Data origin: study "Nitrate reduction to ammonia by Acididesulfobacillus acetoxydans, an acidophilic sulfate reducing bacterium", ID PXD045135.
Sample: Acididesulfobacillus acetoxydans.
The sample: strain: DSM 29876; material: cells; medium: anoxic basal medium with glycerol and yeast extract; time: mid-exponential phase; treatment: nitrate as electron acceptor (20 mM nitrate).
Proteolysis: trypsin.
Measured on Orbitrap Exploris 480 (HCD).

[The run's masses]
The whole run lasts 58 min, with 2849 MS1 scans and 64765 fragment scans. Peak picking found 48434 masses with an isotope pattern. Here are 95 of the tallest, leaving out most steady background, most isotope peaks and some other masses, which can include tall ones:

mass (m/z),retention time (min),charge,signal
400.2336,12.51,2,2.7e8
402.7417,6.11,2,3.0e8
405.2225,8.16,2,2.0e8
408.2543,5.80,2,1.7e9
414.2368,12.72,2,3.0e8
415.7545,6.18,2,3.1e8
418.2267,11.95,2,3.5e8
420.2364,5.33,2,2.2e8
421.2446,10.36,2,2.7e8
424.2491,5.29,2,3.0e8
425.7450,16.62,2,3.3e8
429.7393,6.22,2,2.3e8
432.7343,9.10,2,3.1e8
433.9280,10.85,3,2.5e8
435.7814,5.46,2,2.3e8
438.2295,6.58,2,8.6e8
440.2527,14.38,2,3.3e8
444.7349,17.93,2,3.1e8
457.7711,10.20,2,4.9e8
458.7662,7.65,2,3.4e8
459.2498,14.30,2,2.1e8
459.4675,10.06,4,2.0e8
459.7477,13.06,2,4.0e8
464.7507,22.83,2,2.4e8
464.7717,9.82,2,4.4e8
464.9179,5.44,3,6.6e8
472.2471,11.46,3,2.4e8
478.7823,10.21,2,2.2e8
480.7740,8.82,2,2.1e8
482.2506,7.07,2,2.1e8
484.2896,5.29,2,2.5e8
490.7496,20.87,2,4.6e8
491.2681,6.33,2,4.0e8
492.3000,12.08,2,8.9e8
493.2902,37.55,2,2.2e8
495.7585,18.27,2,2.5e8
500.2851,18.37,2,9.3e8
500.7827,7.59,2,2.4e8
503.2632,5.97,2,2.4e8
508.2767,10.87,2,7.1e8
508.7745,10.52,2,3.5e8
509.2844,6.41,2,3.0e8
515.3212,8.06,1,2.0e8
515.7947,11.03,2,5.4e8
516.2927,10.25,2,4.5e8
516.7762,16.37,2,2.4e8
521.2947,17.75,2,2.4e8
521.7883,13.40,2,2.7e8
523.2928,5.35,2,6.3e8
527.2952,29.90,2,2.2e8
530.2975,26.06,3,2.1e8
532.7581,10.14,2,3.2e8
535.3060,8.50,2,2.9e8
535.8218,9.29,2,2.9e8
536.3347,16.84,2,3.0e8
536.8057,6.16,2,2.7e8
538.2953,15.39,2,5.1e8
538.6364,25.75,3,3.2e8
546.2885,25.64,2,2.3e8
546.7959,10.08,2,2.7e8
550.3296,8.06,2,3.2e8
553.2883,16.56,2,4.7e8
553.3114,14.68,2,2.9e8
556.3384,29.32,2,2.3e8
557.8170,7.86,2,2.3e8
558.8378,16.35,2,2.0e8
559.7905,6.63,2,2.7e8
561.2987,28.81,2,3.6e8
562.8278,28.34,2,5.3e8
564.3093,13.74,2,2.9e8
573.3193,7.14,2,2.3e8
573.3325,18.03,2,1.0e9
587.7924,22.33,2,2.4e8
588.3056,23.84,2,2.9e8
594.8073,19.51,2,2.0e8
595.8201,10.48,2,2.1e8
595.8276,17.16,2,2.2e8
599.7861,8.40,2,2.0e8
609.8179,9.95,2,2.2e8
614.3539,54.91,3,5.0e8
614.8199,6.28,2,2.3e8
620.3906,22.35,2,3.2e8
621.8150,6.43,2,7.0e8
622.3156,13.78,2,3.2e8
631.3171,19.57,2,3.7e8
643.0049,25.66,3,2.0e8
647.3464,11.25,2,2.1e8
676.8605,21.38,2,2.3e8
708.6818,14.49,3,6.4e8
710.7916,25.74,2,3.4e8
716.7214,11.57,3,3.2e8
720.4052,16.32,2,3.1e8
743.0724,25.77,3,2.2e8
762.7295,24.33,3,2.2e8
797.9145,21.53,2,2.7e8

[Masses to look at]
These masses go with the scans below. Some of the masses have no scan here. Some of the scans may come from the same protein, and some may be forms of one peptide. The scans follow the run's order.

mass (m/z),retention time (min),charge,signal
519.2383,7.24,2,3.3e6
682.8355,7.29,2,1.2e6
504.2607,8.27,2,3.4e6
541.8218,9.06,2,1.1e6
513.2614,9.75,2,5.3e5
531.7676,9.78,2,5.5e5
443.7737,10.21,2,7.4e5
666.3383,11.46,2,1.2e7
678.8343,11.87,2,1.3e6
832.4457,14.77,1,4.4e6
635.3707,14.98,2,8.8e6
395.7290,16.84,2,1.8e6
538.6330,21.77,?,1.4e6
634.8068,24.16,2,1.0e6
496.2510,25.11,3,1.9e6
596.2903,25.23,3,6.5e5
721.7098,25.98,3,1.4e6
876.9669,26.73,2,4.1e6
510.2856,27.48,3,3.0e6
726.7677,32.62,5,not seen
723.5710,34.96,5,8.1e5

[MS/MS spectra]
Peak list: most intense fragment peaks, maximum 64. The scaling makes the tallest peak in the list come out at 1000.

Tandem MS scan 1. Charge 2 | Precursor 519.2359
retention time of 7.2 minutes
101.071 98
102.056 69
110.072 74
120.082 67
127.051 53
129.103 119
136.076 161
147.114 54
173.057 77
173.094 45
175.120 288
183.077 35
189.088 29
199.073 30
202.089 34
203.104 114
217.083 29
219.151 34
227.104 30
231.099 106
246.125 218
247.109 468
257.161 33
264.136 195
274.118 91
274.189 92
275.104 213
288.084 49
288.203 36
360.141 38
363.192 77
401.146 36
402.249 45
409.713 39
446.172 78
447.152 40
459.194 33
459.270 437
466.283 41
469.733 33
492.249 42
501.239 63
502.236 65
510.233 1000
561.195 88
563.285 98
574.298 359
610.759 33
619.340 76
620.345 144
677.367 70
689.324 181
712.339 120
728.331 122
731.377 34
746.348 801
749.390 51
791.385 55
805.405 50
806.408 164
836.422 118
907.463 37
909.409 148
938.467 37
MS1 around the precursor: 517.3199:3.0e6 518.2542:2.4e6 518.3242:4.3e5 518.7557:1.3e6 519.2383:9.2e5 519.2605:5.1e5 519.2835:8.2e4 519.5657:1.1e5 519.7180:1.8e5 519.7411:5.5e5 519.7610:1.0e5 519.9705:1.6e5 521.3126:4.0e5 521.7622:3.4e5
Proposed peptide: QYGDDGQVR, probability 0.90
Annotation: 175.120 [y1]; 274.189 [y2]; 402.249 [y3]; 459.270 [y4]; 574.298 [y5]; 689.324 [y6]; 746.348 [y7]; 909.409 [y8]; 257.161 [y2-NH3]; 728.331 [y7-H2O]; 274.118 [b2-H2O]; 275.104 [b2-NH3]; 446.172 [b4-H2O]; 447.152 [b4-NH3]; 561.195 [b5-H2O]; 101.071 [a1]; 264.136 [a2]; 510.233 [p-H2O++]; 173.057 [internal GD]; 288.084 [internal GDD]; 136.076 [immonium Y]

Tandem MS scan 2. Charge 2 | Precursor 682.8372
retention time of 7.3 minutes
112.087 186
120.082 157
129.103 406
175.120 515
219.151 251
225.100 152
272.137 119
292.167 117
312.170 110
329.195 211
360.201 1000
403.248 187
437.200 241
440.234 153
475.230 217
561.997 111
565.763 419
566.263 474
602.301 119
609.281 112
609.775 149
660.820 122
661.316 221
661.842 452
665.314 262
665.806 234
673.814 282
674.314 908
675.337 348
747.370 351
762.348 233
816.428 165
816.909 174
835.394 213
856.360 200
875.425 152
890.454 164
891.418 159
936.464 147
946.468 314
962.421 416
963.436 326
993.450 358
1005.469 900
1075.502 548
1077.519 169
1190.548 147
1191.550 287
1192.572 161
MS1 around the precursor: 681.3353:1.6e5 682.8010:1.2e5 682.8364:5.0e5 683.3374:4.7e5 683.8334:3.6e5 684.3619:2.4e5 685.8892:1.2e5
Proposed peptide: VFRAETGEDANR, probability 0.90
Annotation: 175.120 [y1]; 360.201 [y3]; 475.230 [y4]; 762.348 [y7]; 962.421 [y9]; 403.248 [b3]; 890.454 [b8]; 1005.469 [b9]; 1190.548 [b11]; 272.137 [y2-NH3]; 219.151 [a2]; 674.314 [p-NH3++]; 112.087 [immonium R-NH3]; 120.082 [immonium F]
Probably mixed in: YKEAQGGIEESR [z=2] - 292.167 [b2]; 747.370 [y7]; 875.425 [y8]; 946.468 [y9]; 1075.502 [y10]

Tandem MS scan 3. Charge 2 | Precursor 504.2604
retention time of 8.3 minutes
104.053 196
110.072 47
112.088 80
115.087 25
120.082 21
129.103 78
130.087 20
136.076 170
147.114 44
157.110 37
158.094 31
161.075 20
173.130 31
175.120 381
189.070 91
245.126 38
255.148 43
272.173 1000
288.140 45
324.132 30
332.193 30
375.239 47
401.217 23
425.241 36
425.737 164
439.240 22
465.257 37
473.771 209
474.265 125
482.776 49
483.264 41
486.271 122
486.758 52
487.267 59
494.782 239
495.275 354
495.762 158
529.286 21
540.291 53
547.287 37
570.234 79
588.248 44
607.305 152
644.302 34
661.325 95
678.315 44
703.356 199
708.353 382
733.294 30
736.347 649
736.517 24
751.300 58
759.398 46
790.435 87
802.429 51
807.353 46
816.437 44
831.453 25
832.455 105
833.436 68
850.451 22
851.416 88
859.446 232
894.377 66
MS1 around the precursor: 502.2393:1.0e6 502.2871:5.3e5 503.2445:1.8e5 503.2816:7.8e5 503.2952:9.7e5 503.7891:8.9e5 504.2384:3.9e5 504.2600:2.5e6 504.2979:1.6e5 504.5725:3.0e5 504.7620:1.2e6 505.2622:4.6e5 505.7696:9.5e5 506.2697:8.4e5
Proposed peptide: MGVYREPR, probability 0.99
Annotation: 175.120 [y1]; 272.173 [y2]; 401.217 [y3]; 189.070 [b2]; 288.140 [b3]; 607.305 [b5]; 736.347 [b6]; 157.110 [y1-H2O]; 158.094 [y1-NH3]; 255.148 [y2-NH3]; 540.291 [y4-NH3]; 703.356 [y5-NH3]; 802.429 [y6-NH3]; 859.446 [y7-NH3]; 161.075 [a2]; 708.353 [a6]; 104.053 [immonium M]; 112.088 [immonium R-NH3]; 136.076 [immonium Y]

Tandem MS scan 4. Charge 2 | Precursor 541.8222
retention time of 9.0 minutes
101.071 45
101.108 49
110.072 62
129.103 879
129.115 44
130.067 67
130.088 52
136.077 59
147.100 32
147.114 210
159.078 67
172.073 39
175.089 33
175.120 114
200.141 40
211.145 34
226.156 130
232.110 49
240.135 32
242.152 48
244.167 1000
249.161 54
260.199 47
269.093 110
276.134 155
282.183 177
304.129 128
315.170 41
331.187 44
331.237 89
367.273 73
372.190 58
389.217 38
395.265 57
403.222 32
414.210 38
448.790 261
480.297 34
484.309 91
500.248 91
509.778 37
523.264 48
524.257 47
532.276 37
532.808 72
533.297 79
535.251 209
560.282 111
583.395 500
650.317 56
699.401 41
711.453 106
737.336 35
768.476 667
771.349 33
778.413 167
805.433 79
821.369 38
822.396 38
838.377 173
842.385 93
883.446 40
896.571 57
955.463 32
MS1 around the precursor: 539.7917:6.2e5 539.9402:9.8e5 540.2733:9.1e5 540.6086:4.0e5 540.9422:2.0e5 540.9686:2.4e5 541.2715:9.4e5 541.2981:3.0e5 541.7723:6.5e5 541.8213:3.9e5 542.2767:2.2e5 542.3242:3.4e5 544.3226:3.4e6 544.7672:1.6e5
Proposed peptide: DAKGQPVLVR, probability 0.99
Annotation: 175.120 [y1]; 583.395 [y5]; 711.453 [y6]; 768.476 [y7]; 896.571 [y8]; 448.790 [y8++]; 484.309 [y9++]; 315.170 [b3]; 372.190 [b4]; 500.248 [b5]; 159.078 [a2]; 101.071 [immonium Q]; 101.108 [immonium K]; 129.115 [immonium R]

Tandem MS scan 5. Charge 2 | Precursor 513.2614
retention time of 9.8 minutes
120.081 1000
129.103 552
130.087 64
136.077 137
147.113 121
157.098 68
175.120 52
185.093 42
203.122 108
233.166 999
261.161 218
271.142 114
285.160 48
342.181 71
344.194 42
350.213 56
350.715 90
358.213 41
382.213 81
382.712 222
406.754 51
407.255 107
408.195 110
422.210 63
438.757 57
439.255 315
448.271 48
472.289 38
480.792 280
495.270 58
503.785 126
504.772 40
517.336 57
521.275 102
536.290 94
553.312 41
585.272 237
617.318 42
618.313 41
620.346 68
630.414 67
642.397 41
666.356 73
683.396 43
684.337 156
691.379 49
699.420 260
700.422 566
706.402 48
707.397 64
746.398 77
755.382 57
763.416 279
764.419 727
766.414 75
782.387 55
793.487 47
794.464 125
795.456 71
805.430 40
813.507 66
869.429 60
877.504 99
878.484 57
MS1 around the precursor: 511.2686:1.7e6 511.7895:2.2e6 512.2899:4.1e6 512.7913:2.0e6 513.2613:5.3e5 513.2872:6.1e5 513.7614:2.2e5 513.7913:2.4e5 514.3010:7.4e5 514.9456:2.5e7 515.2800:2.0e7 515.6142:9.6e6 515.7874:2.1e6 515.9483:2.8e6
Proposed peptide: GVNAVYGM[Oxidation]AK, probability 0.99
Annotation: 147.113 [y1]; 422.210 [y4]; 585.272 [y5]; 684.337 [y6]; 755.382 [y7]; 869.429 [y8]; 157.098 [b2]; 271.142 [b3]; 342.181 [b4]; 130.087 [y1-NH3]; 358.213 [y4-CH4SO]; 521.275 [y5-CH4SO]; 620.346 [y6-CH4SO]; 691.379 [y7-CH4SO]; 805.430 [y8-CH4SO]; 129.103 [a2]; 136.077 [immonium Y]

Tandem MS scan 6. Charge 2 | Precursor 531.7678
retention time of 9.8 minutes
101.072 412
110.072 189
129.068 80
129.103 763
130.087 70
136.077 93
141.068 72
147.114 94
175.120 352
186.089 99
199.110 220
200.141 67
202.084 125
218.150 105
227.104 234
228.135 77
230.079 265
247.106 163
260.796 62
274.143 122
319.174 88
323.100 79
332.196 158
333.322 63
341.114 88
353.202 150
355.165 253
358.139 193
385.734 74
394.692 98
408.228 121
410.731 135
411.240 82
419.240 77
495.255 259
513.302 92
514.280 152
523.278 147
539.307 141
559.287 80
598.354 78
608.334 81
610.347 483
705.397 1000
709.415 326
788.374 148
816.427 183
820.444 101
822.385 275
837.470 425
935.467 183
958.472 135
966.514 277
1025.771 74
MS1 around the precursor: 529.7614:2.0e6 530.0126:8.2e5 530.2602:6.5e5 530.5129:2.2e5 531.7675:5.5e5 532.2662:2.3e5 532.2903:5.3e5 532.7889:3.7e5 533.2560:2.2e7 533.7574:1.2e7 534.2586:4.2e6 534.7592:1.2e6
Proposed peptide: NDQPLYNAK, probability 0.99
Annotation: 147.114 [y1]; 218.150 [y2]; 332.196 [y3]; 495.255 [y4]; 608.334 [y5]; 705.397 [y6]; 353.202 [y6++]; 230.079 [b2]; 358.139 [b3]; 129.103 [y1-H2O]; 130.087 [y1-NH3]; 200.141 [y2-H2O]; 816.427 [y7-NH3]; 341.114 [b3-NH3]; 202.084 [a2]; 559.287 [internal PLYNA]; 101.072 [immonium Q]; 136.077 [immonium Y]

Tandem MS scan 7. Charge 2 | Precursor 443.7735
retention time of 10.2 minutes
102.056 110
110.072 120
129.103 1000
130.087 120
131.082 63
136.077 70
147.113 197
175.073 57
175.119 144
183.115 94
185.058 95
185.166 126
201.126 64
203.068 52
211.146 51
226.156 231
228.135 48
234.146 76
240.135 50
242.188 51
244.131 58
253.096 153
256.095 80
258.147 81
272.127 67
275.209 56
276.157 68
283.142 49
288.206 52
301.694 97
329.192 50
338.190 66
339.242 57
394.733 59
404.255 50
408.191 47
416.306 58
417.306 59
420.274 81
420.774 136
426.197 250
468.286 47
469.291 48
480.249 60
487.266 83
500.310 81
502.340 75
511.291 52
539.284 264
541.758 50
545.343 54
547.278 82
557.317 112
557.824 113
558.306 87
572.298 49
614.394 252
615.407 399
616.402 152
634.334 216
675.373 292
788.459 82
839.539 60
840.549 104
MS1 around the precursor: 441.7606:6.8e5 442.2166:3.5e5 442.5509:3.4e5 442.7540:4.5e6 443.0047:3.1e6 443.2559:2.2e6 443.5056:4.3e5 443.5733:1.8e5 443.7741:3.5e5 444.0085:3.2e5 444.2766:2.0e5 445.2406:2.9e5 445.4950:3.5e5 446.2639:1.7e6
Proposed peptide: DGVINLKK, probability 0.90
Annotation: 147.113 [y1]; 275.209 [y2]; 502.340 [y4]; 272.127 [b3]; 129.103 [y1-H2O]; 130.087 [y1-NH3]; 244.131 [a3]

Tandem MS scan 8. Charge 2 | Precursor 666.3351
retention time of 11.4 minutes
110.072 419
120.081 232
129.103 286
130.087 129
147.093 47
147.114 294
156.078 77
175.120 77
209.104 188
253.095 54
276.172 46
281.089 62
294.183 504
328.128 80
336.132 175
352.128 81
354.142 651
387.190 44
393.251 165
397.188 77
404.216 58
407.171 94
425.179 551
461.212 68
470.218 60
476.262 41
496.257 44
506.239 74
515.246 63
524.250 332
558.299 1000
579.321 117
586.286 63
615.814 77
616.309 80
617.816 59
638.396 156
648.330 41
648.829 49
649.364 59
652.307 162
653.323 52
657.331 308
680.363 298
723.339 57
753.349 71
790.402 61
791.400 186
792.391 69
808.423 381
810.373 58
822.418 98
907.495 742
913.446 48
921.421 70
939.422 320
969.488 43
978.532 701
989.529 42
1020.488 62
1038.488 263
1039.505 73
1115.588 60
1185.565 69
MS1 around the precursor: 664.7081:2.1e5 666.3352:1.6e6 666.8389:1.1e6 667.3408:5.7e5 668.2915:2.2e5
Proposed peptide: TDHAVQTGEVFK, probability 0.99
Annotation: 147.114 [y1]; 294.183 [y2]; 393.251 [y3]; 579.321 [y5]; 680.363 [y6]; 808.423 [y7]; 907.495 [y8]; 978.532 [y9]; 1115.588 [y10]; 558.299 [y10++]; 615.814 [y11++]; 354.142 [b3]; 425.179 [b4]; 524.250 [b5]; 652.307 [b6]; 753.349 [b7]; 810.373 [b8]; 939.422 [b9]; 470.218 [b9++]; 1038.488 [b10]; 1185.565 [b11]; 129.103 [y1-H2O]; 130.087 [y1-NH3]; 276.172 [y2-H2O]; 790.402 [y7-H2O]; 791.400 [y7-NH3]; 336.132 [b3-H2O]; 407.171 [b4-H2O]; 506.239 [b5-H2O]; 921.421 [b9-H2O]; 461.212 [b9-H2O++]; 1020.488 [b10-H2O]; 397.188 [a4]; 496.257 [a5]; 657.331 [p-H2O++]; 209.104 [internal HA]; 253.095 [internal DH]; 387.190 [internal TGEV]; 110.072 [immonium H]; 120.081 [immonium F]

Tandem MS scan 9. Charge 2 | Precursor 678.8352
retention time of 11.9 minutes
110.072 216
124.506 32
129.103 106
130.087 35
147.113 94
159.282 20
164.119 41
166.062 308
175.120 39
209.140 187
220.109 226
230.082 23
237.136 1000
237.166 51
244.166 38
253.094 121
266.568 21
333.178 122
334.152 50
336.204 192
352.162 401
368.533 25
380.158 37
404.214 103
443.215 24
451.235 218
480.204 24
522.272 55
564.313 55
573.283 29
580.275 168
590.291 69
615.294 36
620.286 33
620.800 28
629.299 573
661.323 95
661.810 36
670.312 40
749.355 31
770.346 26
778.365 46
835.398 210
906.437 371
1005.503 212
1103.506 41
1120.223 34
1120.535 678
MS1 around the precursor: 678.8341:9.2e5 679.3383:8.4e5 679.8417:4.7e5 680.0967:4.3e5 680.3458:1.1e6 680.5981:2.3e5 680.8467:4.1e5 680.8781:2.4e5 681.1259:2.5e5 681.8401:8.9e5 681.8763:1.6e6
Proposed peptide: VHDVAGTSWAGEK, probability 0.99
Annotation: 147.113 [y1]; 333.178 [y3]; 404.214 [y4]; 590.291 [y5]; 835.398 [y8]; 906.437 [y9]; 1005.503 [y10]; 1120.535 [y11]; 629.299 [y12++]; 237.136 [b2]; 352.162 [b3]; 451.235 [b4]; 522.272 [b5]; 129.103 [y1-H2O]; 130.087 [y1-NH3]; 1103.506 [y11-NH3]; 620.286 [y12-H2O++]; 334.152 [b3-H2O]; 749.355 [b8-H2O]; 209.140 [a2]; 670.312 [p-NH3++]; 253.094 [internal HD]; 110.072 [immonium H]

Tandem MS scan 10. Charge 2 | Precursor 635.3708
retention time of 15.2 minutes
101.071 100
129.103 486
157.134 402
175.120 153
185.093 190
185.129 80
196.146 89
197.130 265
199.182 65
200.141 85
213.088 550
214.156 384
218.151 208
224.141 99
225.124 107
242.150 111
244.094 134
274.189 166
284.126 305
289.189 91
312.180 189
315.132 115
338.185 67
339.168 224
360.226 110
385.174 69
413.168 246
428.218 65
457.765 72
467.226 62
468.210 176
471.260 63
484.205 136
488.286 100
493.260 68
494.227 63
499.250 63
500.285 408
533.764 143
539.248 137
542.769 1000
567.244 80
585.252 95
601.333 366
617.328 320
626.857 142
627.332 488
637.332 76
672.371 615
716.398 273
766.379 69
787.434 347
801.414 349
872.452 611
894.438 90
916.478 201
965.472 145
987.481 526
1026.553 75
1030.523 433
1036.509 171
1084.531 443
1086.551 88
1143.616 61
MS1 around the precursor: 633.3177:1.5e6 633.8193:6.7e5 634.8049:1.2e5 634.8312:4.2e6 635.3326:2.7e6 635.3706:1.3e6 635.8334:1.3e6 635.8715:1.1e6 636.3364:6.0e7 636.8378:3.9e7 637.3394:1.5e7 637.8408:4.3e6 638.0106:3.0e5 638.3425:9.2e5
Proposed peptide: IIERVEALGNR, probability 0.60 or something unlisted, probability 0.40
Annotation: 175.120 [y1]; 457.765 [y8++]; 1026.553 [y9-NH3]; 199.182 [a2]; 626.857 [p-NH3++]
Probably mixed in: QLNEAVEQAAKA [z=2] - 218.151 [y2]; 242.150 [b2]; 289.189 [y3]; 360.226 [y4]; 488.286 [y5]; 617.328 [y6]; 716.398 [y7]; 787.434 [y8]; 916.478 [y9]; 1030.523 [y10]

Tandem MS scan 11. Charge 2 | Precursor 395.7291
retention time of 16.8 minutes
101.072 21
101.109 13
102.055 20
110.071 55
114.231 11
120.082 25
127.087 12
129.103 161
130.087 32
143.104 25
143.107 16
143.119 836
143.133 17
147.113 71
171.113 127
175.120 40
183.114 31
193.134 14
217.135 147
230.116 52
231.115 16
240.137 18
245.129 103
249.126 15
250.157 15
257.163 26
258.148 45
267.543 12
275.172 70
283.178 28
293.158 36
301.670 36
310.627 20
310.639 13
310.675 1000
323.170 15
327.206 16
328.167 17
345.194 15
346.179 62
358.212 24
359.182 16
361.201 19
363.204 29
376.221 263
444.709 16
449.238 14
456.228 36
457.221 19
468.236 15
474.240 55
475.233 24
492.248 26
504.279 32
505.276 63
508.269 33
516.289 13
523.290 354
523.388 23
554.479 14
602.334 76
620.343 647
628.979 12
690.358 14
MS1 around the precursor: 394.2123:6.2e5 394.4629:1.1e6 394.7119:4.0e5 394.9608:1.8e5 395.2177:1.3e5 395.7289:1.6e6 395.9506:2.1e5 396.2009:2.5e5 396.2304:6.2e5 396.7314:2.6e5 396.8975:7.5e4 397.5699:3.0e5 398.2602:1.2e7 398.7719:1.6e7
Proposed peptide: GLPFTQK, probability 0.99
Annotation: 147.113 [y1]; 275.172 [y2]; 376.221 [y3]; 523.290 [y4]; 620.343 [y5]; 310.675 [y5++]; 171.113 [b2]; 516.289 [b5]; 129.103 [y1-H2O]; 130.087 [y1-NH3]; 257.163 [y2-H2O]; 258.148 [y2-NH3]; 358.212 [y3-H2O]; 505.276 [y4-H2O]; 602.334 [y5-H2O]; 301.670 [y5-H2O++]; 250.157 [b3-H2O]; 143.119 [a2]; 217.135 [internal PF-CO]; 230.116 [internal TQ]; 231.115 [internal FT-H2O]; 245.129 [internal PF]; 249.126 [internal FT]; 328.167 [internal PFT-H2O]; 346.179 [internal PFT]; 474.240 [internal PFTQ]; 101.072 [immonium Q]; 101.109 [immonium K]; 120.082 [immonium F]

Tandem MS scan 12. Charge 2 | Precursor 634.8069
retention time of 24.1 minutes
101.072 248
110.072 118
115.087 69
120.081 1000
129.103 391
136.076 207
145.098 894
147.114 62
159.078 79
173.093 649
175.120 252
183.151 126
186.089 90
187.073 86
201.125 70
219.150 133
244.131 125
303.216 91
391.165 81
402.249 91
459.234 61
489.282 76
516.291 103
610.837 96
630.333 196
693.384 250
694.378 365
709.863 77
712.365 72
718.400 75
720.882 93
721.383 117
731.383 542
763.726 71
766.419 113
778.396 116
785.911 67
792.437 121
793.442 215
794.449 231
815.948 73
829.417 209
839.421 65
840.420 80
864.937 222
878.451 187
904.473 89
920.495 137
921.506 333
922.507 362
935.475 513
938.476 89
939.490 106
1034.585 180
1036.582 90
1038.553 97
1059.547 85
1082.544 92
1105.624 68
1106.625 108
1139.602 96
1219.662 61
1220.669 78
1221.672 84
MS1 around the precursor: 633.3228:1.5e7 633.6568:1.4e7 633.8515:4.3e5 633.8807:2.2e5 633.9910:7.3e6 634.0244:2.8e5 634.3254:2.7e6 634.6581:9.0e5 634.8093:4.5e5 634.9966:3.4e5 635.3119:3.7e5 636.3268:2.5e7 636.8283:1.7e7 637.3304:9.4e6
Proposed peptide: ADFGFTNNGGLR, probability 0.99
Annotation: 175.120 [y1]; 402.249 [y4]; 516.291 [y5]; 630.333 [y6]; 731.383 [y7]; 878.451 [y8]; 935.475 [y9]; 1082.544 [y10]; 187.073 [b2]; 391.165 [b4]; 459.234 [y9-H2O++]; 159.078 [a2]; 120.081 [immonium F]
Probably mixed in: TAATDGYNAIQVGFGEKR [z=3] - 173.093 [b2]; 244.131 [b3]; 303.216 [y2]; 489.282 [y4]; 792.437 [y7]; 920.495 [y8]

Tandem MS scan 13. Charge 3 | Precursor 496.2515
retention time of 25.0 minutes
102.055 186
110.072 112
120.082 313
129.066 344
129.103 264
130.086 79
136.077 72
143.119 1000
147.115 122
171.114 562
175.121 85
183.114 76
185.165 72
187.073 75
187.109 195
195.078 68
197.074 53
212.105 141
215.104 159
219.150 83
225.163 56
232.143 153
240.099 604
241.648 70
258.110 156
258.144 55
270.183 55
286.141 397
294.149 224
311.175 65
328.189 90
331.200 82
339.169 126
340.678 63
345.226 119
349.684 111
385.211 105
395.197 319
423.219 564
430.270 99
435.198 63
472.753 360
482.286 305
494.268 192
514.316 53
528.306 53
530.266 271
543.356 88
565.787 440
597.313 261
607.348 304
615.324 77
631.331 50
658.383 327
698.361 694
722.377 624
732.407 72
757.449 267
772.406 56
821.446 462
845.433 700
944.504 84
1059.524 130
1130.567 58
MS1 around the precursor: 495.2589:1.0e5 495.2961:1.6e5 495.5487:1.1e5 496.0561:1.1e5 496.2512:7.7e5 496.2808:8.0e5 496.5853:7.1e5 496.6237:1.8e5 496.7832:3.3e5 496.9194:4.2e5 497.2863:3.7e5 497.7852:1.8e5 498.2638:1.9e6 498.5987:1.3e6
Proposed peptide: EQVADVFTDHLGR, probability 0.99
Annotation: 175.121 [y1]; 232.143 [y2]; 345.226 [y3]; 482.286 [y4]; 241.648 [y4++]; 597.313 [y5]; 698.361 [y6]; 349.684 [y6++]; 845.433 [y7]; 423.219 [y7++]; 944.504 [y8]; 472.753 [y8++]; 1059.524 [y9]; 530.266 [y9++]; 1130.567 [y10]; 565.787 [y10++]; 615.324 [y11++]; 258.110 [b2]; 340.678 [y6-H2O++]; 240.099 [b2-H2O]; 339.169 [b3-H2O]; 102.055 [a1]; 187.073 [internal AD]; 187.109 [internal DV-CO]; 215.104 [internal DV]; 286.141 [internal VAD]; 110.072 [immonium H]; 120.082 [immonium F]
Probably mixed in: GIVDLVTM[Oxidation]K [z=2] - 147.115 [y1]; 171.114 [b2]; 270.183 [b3]; 294.149 [y2]; 385.211 [b4]; 395.197 [y3]; 494.268 [y4]; 607.348 [y5]; 722.377 [y6]; 821.446 [y7]

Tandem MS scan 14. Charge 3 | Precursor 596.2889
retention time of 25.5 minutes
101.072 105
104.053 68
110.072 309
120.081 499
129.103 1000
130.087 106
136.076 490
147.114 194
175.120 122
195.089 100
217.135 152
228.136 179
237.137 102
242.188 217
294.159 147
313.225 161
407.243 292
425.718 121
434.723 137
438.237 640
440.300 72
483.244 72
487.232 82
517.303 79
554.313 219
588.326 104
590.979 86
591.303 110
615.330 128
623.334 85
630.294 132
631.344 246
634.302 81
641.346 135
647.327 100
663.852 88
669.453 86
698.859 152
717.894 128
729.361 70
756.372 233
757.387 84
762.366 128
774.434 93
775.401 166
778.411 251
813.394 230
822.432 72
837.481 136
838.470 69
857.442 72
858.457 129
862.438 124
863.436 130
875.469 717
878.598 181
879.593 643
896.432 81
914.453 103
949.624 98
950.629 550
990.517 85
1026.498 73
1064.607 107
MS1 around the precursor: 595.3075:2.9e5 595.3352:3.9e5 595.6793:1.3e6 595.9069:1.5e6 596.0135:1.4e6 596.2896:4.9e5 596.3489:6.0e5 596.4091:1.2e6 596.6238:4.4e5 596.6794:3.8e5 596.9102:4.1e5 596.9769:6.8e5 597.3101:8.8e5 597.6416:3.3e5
Proposed peptide: HVYSFQYSGTDDLVR, probability 0.99
Annotation: 175.120 [y1]; 775.401 [y7]; 862.438 [y8]; 237.137 [b2]; 487.232 [b4]; 634.302 [b5]; 762.366 [b6]; 757.387 [y7-H2O]; 101.072 [immonium Q]; 110.072 [immonium H]; 120.081 [immonium F]; 136.076 [immonium Y]; 863.436 [y8 isotope]

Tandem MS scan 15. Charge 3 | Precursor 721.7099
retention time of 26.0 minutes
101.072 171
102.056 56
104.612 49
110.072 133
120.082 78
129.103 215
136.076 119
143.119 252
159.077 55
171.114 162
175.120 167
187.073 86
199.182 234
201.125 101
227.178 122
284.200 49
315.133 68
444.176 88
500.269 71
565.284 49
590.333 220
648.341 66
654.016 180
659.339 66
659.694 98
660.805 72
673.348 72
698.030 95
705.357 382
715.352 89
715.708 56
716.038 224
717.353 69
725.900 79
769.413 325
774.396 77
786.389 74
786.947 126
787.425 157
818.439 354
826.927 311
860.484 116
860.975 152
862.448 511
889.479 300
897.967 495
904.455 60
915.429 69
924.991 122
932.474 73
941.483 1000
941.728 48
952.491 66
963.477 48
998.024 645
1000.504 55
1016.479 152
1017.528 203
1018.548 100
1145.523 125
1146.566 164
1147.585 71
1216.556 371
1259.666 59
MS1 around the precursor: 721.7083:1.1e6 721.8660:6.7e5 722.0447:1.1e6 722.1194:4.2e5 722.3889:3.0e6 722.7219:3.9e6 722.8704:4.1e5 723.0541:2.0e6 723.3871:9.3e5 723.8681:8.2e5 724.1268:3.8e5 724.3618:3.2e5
Proposed peptide: ADQEFKGKIEQALDNSTLR, probability 0.99
Annotation: 175.120 [y1]; 590.333 [y5]; 705.357 [y6]; 818.439 [y7]; 889.479 [y8]; 1259.666 [y11]; 786.947 [y14++]; 860.484 [y15++]; 924.991 [y16++]; 659.694 [y17+++]; 698.030 [y18+++]; 187.073 [b2]; 315.133 [b3]; 444.176 [b4]; 904.455 [b8]; 1017.528 [b9]; 1146.566 [b10]; 673.348 [b12++]; 1000.504 [b9-NH3]; 500.269 [b9-H2O++]; 565.284 [b10-NH3++]; 159.077 [a2]; 715.708 [p-H2O+++]; 716.038 [p-NH3+++]; 101.072 [immonium Q]; 102.056 [immonium E]; 120.082 [immonium F]
Probably mixed in: LIAETEAETFYR [z=2] - 227.178 [b2]; 915.429 [y7]; 1016.479 [y8]; 1145.523 [y9]; 1216.556 [y10]

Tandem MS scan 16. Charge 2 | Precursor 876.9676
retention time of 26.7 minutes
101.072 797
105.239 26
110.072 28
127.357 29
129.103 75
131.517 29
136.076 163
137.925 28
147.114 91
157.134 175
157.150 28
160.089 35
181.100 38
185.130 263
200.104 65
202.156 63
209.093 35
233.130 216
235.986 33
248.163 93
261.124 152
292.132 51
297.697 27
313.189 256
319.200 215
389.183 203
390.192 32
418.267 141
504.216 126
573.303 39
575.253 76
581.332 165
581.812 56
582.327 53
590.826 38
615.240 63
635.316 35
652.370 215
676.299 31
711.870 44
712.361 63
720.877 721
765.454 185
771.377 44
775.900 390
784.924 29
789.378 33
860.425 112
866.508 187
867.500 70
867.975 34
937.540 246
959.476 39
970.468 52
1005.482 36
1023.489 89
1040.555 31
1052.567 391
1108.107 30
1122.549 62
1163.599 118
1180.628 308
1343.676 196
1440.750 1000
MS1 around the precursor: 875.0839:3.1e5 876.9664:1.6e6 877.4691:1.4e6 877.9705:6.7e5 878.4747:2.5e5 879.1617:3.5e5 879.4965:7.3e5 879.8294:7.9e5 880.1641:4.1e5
Proposed peptide: LAQPYQDATLAYVATK, probability 0.99
Annotation: 147.114 [y1]; 248.163 [y2]; 319.200 [y3]; 418.267 [y4]; 581.332 [y5]; 652.370 [y6]; 765.454 [y7]; 866.508 [y8]; 937.540 [y9]; 1052.567 [y10]; 1180.628 [y11]; 1440.750 [y13]; 720.877 [y13++]; 185.130 [b2]; 313.189 [b3]; 573.303 [b5]; 129.103 [y1-H2O]; 1163.599 [y11-NH3]; 581.812 [y11-H2O++]; 711.870 [y13-H2O++]; 712.361 [y13-NH3++]; 775.900 [y14-H2O++]; 970.468 [b9-H2O]; 157.134 [a2]; 200.104 [internal AQ]; 233.130 [internal PY-CO]; 261.124 [internal PY]; 292.132 [internal YQ]; 389.183 [internal QPY]; 575.253 [internal PYQDA]; 676.299 [internal PYQDAT]; 101.072 [immonium Q]; 136.076 [immonium Y]

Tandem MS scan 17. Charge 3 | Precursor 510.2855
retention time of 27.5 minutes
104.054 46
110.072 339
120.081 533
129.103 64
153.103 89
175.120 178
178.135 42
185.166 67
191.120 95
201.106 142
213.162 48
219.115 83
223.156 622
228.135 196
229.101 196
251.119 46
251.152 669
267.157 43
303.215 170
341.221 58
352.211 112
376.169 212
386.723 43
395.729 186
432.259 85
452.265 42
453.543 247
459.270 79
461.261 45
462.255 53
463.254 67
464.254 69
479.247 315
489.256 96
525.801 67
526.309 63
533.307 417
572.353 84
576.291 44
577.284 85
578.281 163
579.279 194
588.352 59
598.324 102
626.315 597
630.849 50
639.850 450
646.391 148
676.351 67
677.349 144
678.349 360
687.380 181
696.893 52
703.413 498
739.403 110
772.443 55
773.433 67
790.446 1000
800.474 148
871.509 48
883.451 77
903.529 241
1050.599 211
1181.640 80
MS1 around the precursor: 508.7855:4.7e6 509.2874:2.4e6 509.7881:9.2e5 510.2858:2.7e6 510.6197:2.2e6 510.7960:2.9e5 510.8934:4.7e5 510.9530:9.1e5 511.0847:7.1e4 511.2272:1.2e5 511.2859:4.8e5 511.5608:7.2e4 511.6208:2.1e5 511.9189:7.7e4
Proposed peptide: HLPMFLSGLTEKR, probability 0.99
Annotation: 175.120 [y1]; 303.215 [y2]; 432.259 [y3]; 533.307 [y4]; 267.157 [y4++]; 646.391 [y5]; 703.413 [y6]; 352.211 [y6++]; 790.446 [y7]; 395.729 [y7++]; 903.529 [y8]; 452.265 [y8++]; 1050.599 [y9]; 525.801 [y9++]; 1181.640 [y10]; 639.850 [y11++]; 251.152 [b2]; 479.247 [b4]; 626.315 [b5]; 739.403 [b6]; 883.451 [b8]; 386.723 [y7-H2O++]; 630.849 [y11-H2O++]; 223.156 [a2]; 598.324 [a5]; 201.106 [internal PM-CO]; 229.101 [internal PM]; 376.169 [internal PMF]; 489.256 [internal LPMF]; 576.291 [internal PMFLS]; 104.054 [immonium M]; 110.072 [immonium H]; 120.081 [immonium F]

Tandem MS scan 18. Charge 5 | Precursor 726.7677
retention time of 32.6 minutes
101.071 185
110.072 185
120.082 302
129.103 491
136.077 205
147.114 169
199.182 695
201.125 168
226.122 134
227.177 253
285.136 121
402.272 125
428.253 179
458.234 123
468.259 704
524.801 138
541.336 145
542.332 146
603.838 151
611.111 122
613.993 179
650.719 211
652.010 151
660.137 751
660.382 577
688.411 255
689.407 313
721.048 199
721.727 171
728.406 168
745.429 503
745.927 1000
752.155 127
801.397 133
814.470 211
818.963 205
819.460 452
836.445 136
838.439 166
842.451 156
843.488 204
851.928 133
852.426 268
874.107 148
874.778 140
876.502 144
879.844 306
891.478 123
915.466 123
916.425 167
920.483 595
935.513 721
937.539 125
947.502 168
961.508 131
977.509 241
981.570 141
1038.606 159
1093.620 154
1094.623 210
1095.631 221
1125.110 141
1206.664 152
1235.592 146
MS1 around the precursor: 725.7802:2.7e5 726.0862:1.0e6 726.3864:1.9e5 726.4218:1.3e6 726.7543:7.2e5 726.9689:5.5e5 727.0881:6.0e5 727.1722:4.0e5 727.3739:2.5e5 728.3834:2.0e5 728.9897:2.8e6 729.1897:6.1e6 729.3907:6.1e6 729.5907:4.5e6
Proposed peptide: LLGMTDHGPSM[Oxidation]PGAPTLYHFGNLSALPQELHGVR, probability 0.30 or LLGM[Oxidation]TDHGPSMPGAPTLYHFGNLSALPQELHGVR, probability 0.25 or something unlisted, probability 0.45
Same sequence; the site is what is uncertain.
Annotation (best match): 935.513 [y8]; 468.259 [y8++]; 524.801 [y9++]; 1206.664 [y11]; 603.838 [y11++]; 660.382 [y12++]; 819.460 [y15++]; 1125.110 [y20++]; 227.177 [b2]; 226.122 [y4-NH3++]; 199.182 [a2]; 101.071 [immonium Q]; 110.072 [immonium H]; 120.082 [immonium F]; 136.077 [immonium Y]
Probably mixed in: IDKAIFPGIQGGPLMHVIAAK [z=3] - 147.114 [y1]; 402.272 [y4]; 428.253 [b4]; 541.336 [b5]; 688.411 [b6]; 1093.620 [y11]

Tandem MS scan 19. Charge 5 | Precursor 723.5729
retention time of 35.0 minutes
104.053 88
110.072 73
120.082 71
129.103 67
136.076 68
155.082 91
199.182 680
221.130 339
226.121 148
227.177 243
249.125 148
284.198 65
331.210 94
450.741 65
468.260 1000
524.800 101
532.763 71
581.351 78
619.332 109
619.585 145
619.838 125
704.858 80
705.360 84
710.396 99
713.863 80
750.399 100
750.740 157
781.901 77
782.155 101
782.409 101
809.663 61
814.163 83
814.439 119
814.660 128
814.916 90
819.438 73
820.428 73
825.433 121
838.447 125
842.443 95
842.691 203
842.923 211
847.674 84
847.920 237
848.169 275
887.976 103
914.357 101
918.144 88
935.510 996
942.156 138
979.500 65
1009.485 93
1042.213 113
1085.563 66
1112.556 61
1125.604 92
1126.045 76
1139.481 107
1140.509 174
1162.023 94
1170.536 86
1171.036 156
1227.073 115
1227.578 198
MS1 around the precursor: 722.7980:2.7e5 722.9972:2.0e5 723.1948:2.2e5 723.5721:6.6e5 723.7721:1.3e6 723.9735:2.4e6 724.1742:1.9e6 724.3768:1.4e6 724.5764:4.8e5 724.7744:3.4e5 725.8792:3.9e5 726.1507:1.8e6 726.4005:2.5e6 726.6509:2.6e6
Proposed peptide: LLGMTDHGPSMPGAPTLYHFGNLSALPQELHGVR, probability 0.90
Annotation: 331.210 [y3]; 468.260 [y4]; 581.351 [y5]; 710.396 [y6]; 838.447 [y7]; 935.510 [y8]; 524.800 [y9++]; 819.438 [y15++]; 887.976 [y16++]; 750.399 [y20+++]; 825.433 [y23+++]; 227.177 [b2]; 284.198 [b3]; 1009.485 [b10]; 1140.509 [b11]; 226.121 [y4-NH3++]; 820.428 [y7-H2O]; 199.182 [a2]; 155.082 [internal GP]; 104.053 [immonium M]; 110.072 [immonium H]; 120.082 [immonium F]; 136.076 [immonium Y]; 750.740 [y20+++ isotope]

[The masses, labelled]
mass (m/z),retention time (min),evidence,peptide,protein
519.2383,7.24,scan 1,QYGDDGQVR,Bacterial capsule synthesis protein PGA_cap YfkN (A0A8S0WNU7)
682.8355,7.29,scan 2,VFRAETGEDANR,Lactate utilization protein B (A0A8S0W7P8)
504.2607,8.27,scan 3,MGVYREPR,Lactate utilization protein B (A0A8S0W7P8)
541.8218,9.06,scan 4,DAKGQPVLVR,Bacterial capsule synthesis protein PGA_cap YfkN (A0A8S0WNU7)
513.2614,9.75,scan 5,GVNAVYGM[Oxidation]AK,Peptidase M20 (A0A8S0X5M1)
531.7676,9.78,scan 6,NDQPLYNAK,Bacterial capsule synthesis protein PGA_cap YfkN (A0A8S0WNU7)
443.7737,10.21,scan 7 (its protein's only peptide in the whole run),DGVINLKK,Cell envelope-related function transcriptional attenuator common domain protein (A0A8S0W8T5) (rests on one peptide)
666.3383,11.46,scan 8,TDHAVQTGEVFK,Formylmethanofuran dehydrogenase subunit E (A0A8S0Y2V8)
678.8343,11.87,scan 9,VHDVAGTSWAGEK,Peptidase M20 (A0A8S0X5M1)
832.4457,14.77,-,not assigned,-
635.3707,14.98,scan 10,IIERVEALGNR (uncertain),"Peptidase M20 (A0A8S0X5M1), if the peptide is right"
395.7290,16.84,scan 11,GLPFTQK,Lactate utilization protein B (A0A8S0W7P8)
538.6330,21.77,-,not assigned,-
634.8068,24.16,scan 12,ADFGFTNNGGLR,Bacterial capsule synthesis protein PGA_cap YfkN (A0A8S0WNU7)
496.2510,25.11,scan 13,EQVADVFTDHLGR,Lactate utilization protein B (A0A8S0W7P8)
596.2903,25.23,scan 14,HVYSFQYSGTDDLVR,Formylmethanofuran dehydrogenase subunit E (A0A8S0Y2V8)
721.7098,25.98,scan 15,ADQEFKGKIEQALDNSTLR,Lactate utilization protein B (A0A8S0W7P8)
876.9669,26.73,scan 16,LAQPYQDATLAYVATK,Bacterial capsule synthesis protein PGA_cap YfkN (A0A8S0WNU7)
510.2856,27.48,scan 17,HLPMFLSGLTEKR,Lactate utilization protein B (A0A8S0W7P8)
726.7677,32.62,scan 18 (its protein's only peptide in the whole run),LLGMTDHGPSM[Oxidation]PGAPTLYHFGNLSALPQELHGVR (only a guess),"DNA-directed DNA polymerase (A0A8S0XXL6), if the peptide is right (rests on one peptide)"
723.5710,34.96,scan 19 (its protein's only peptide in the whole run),LLGMTDHGPSMPGAPTLYHFGNLSALPQELHGVR,DNA-directed DNA polymerase (A0A8S0XXL6) (rests on one peptide)

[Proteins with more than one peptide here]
- Scans 1, 4, 6, 12 and 16: 5 peptides of Bacterial capsule synthesis protein PGA_cap YfkN (DEACI_0585, A0A8S0WNU7). These scans cover residues 318-326, 388-399, 811-820, 841-856 and 1037-1045 of its 1217 residues.
- Scans 2, 3, 11, 13, 15 and 17: 6 peptides of Lactate utilization protein B (DEACI_1652, A0A8S0W7P8). These scans cover residues 2-20, 79-90, 158-170, 393-399, 434-446 and 617-624 of its 722 residues.
- Scans 5 and 9: 2 peptides of Peptidase M20 (DEACI_2438, A0A8S0X5M1). These scans cover residues 202-211 and 286-298 of its 392 residues. Scan 10 may belong here too.
- Scans 8 and 14: 2 peptides of Formylmethanofuran dehydrogenase subunit E (DEACI_1919, A0A8S0Y2V8). These scans cover residues 81-95 and 168-179 of its 185 residues.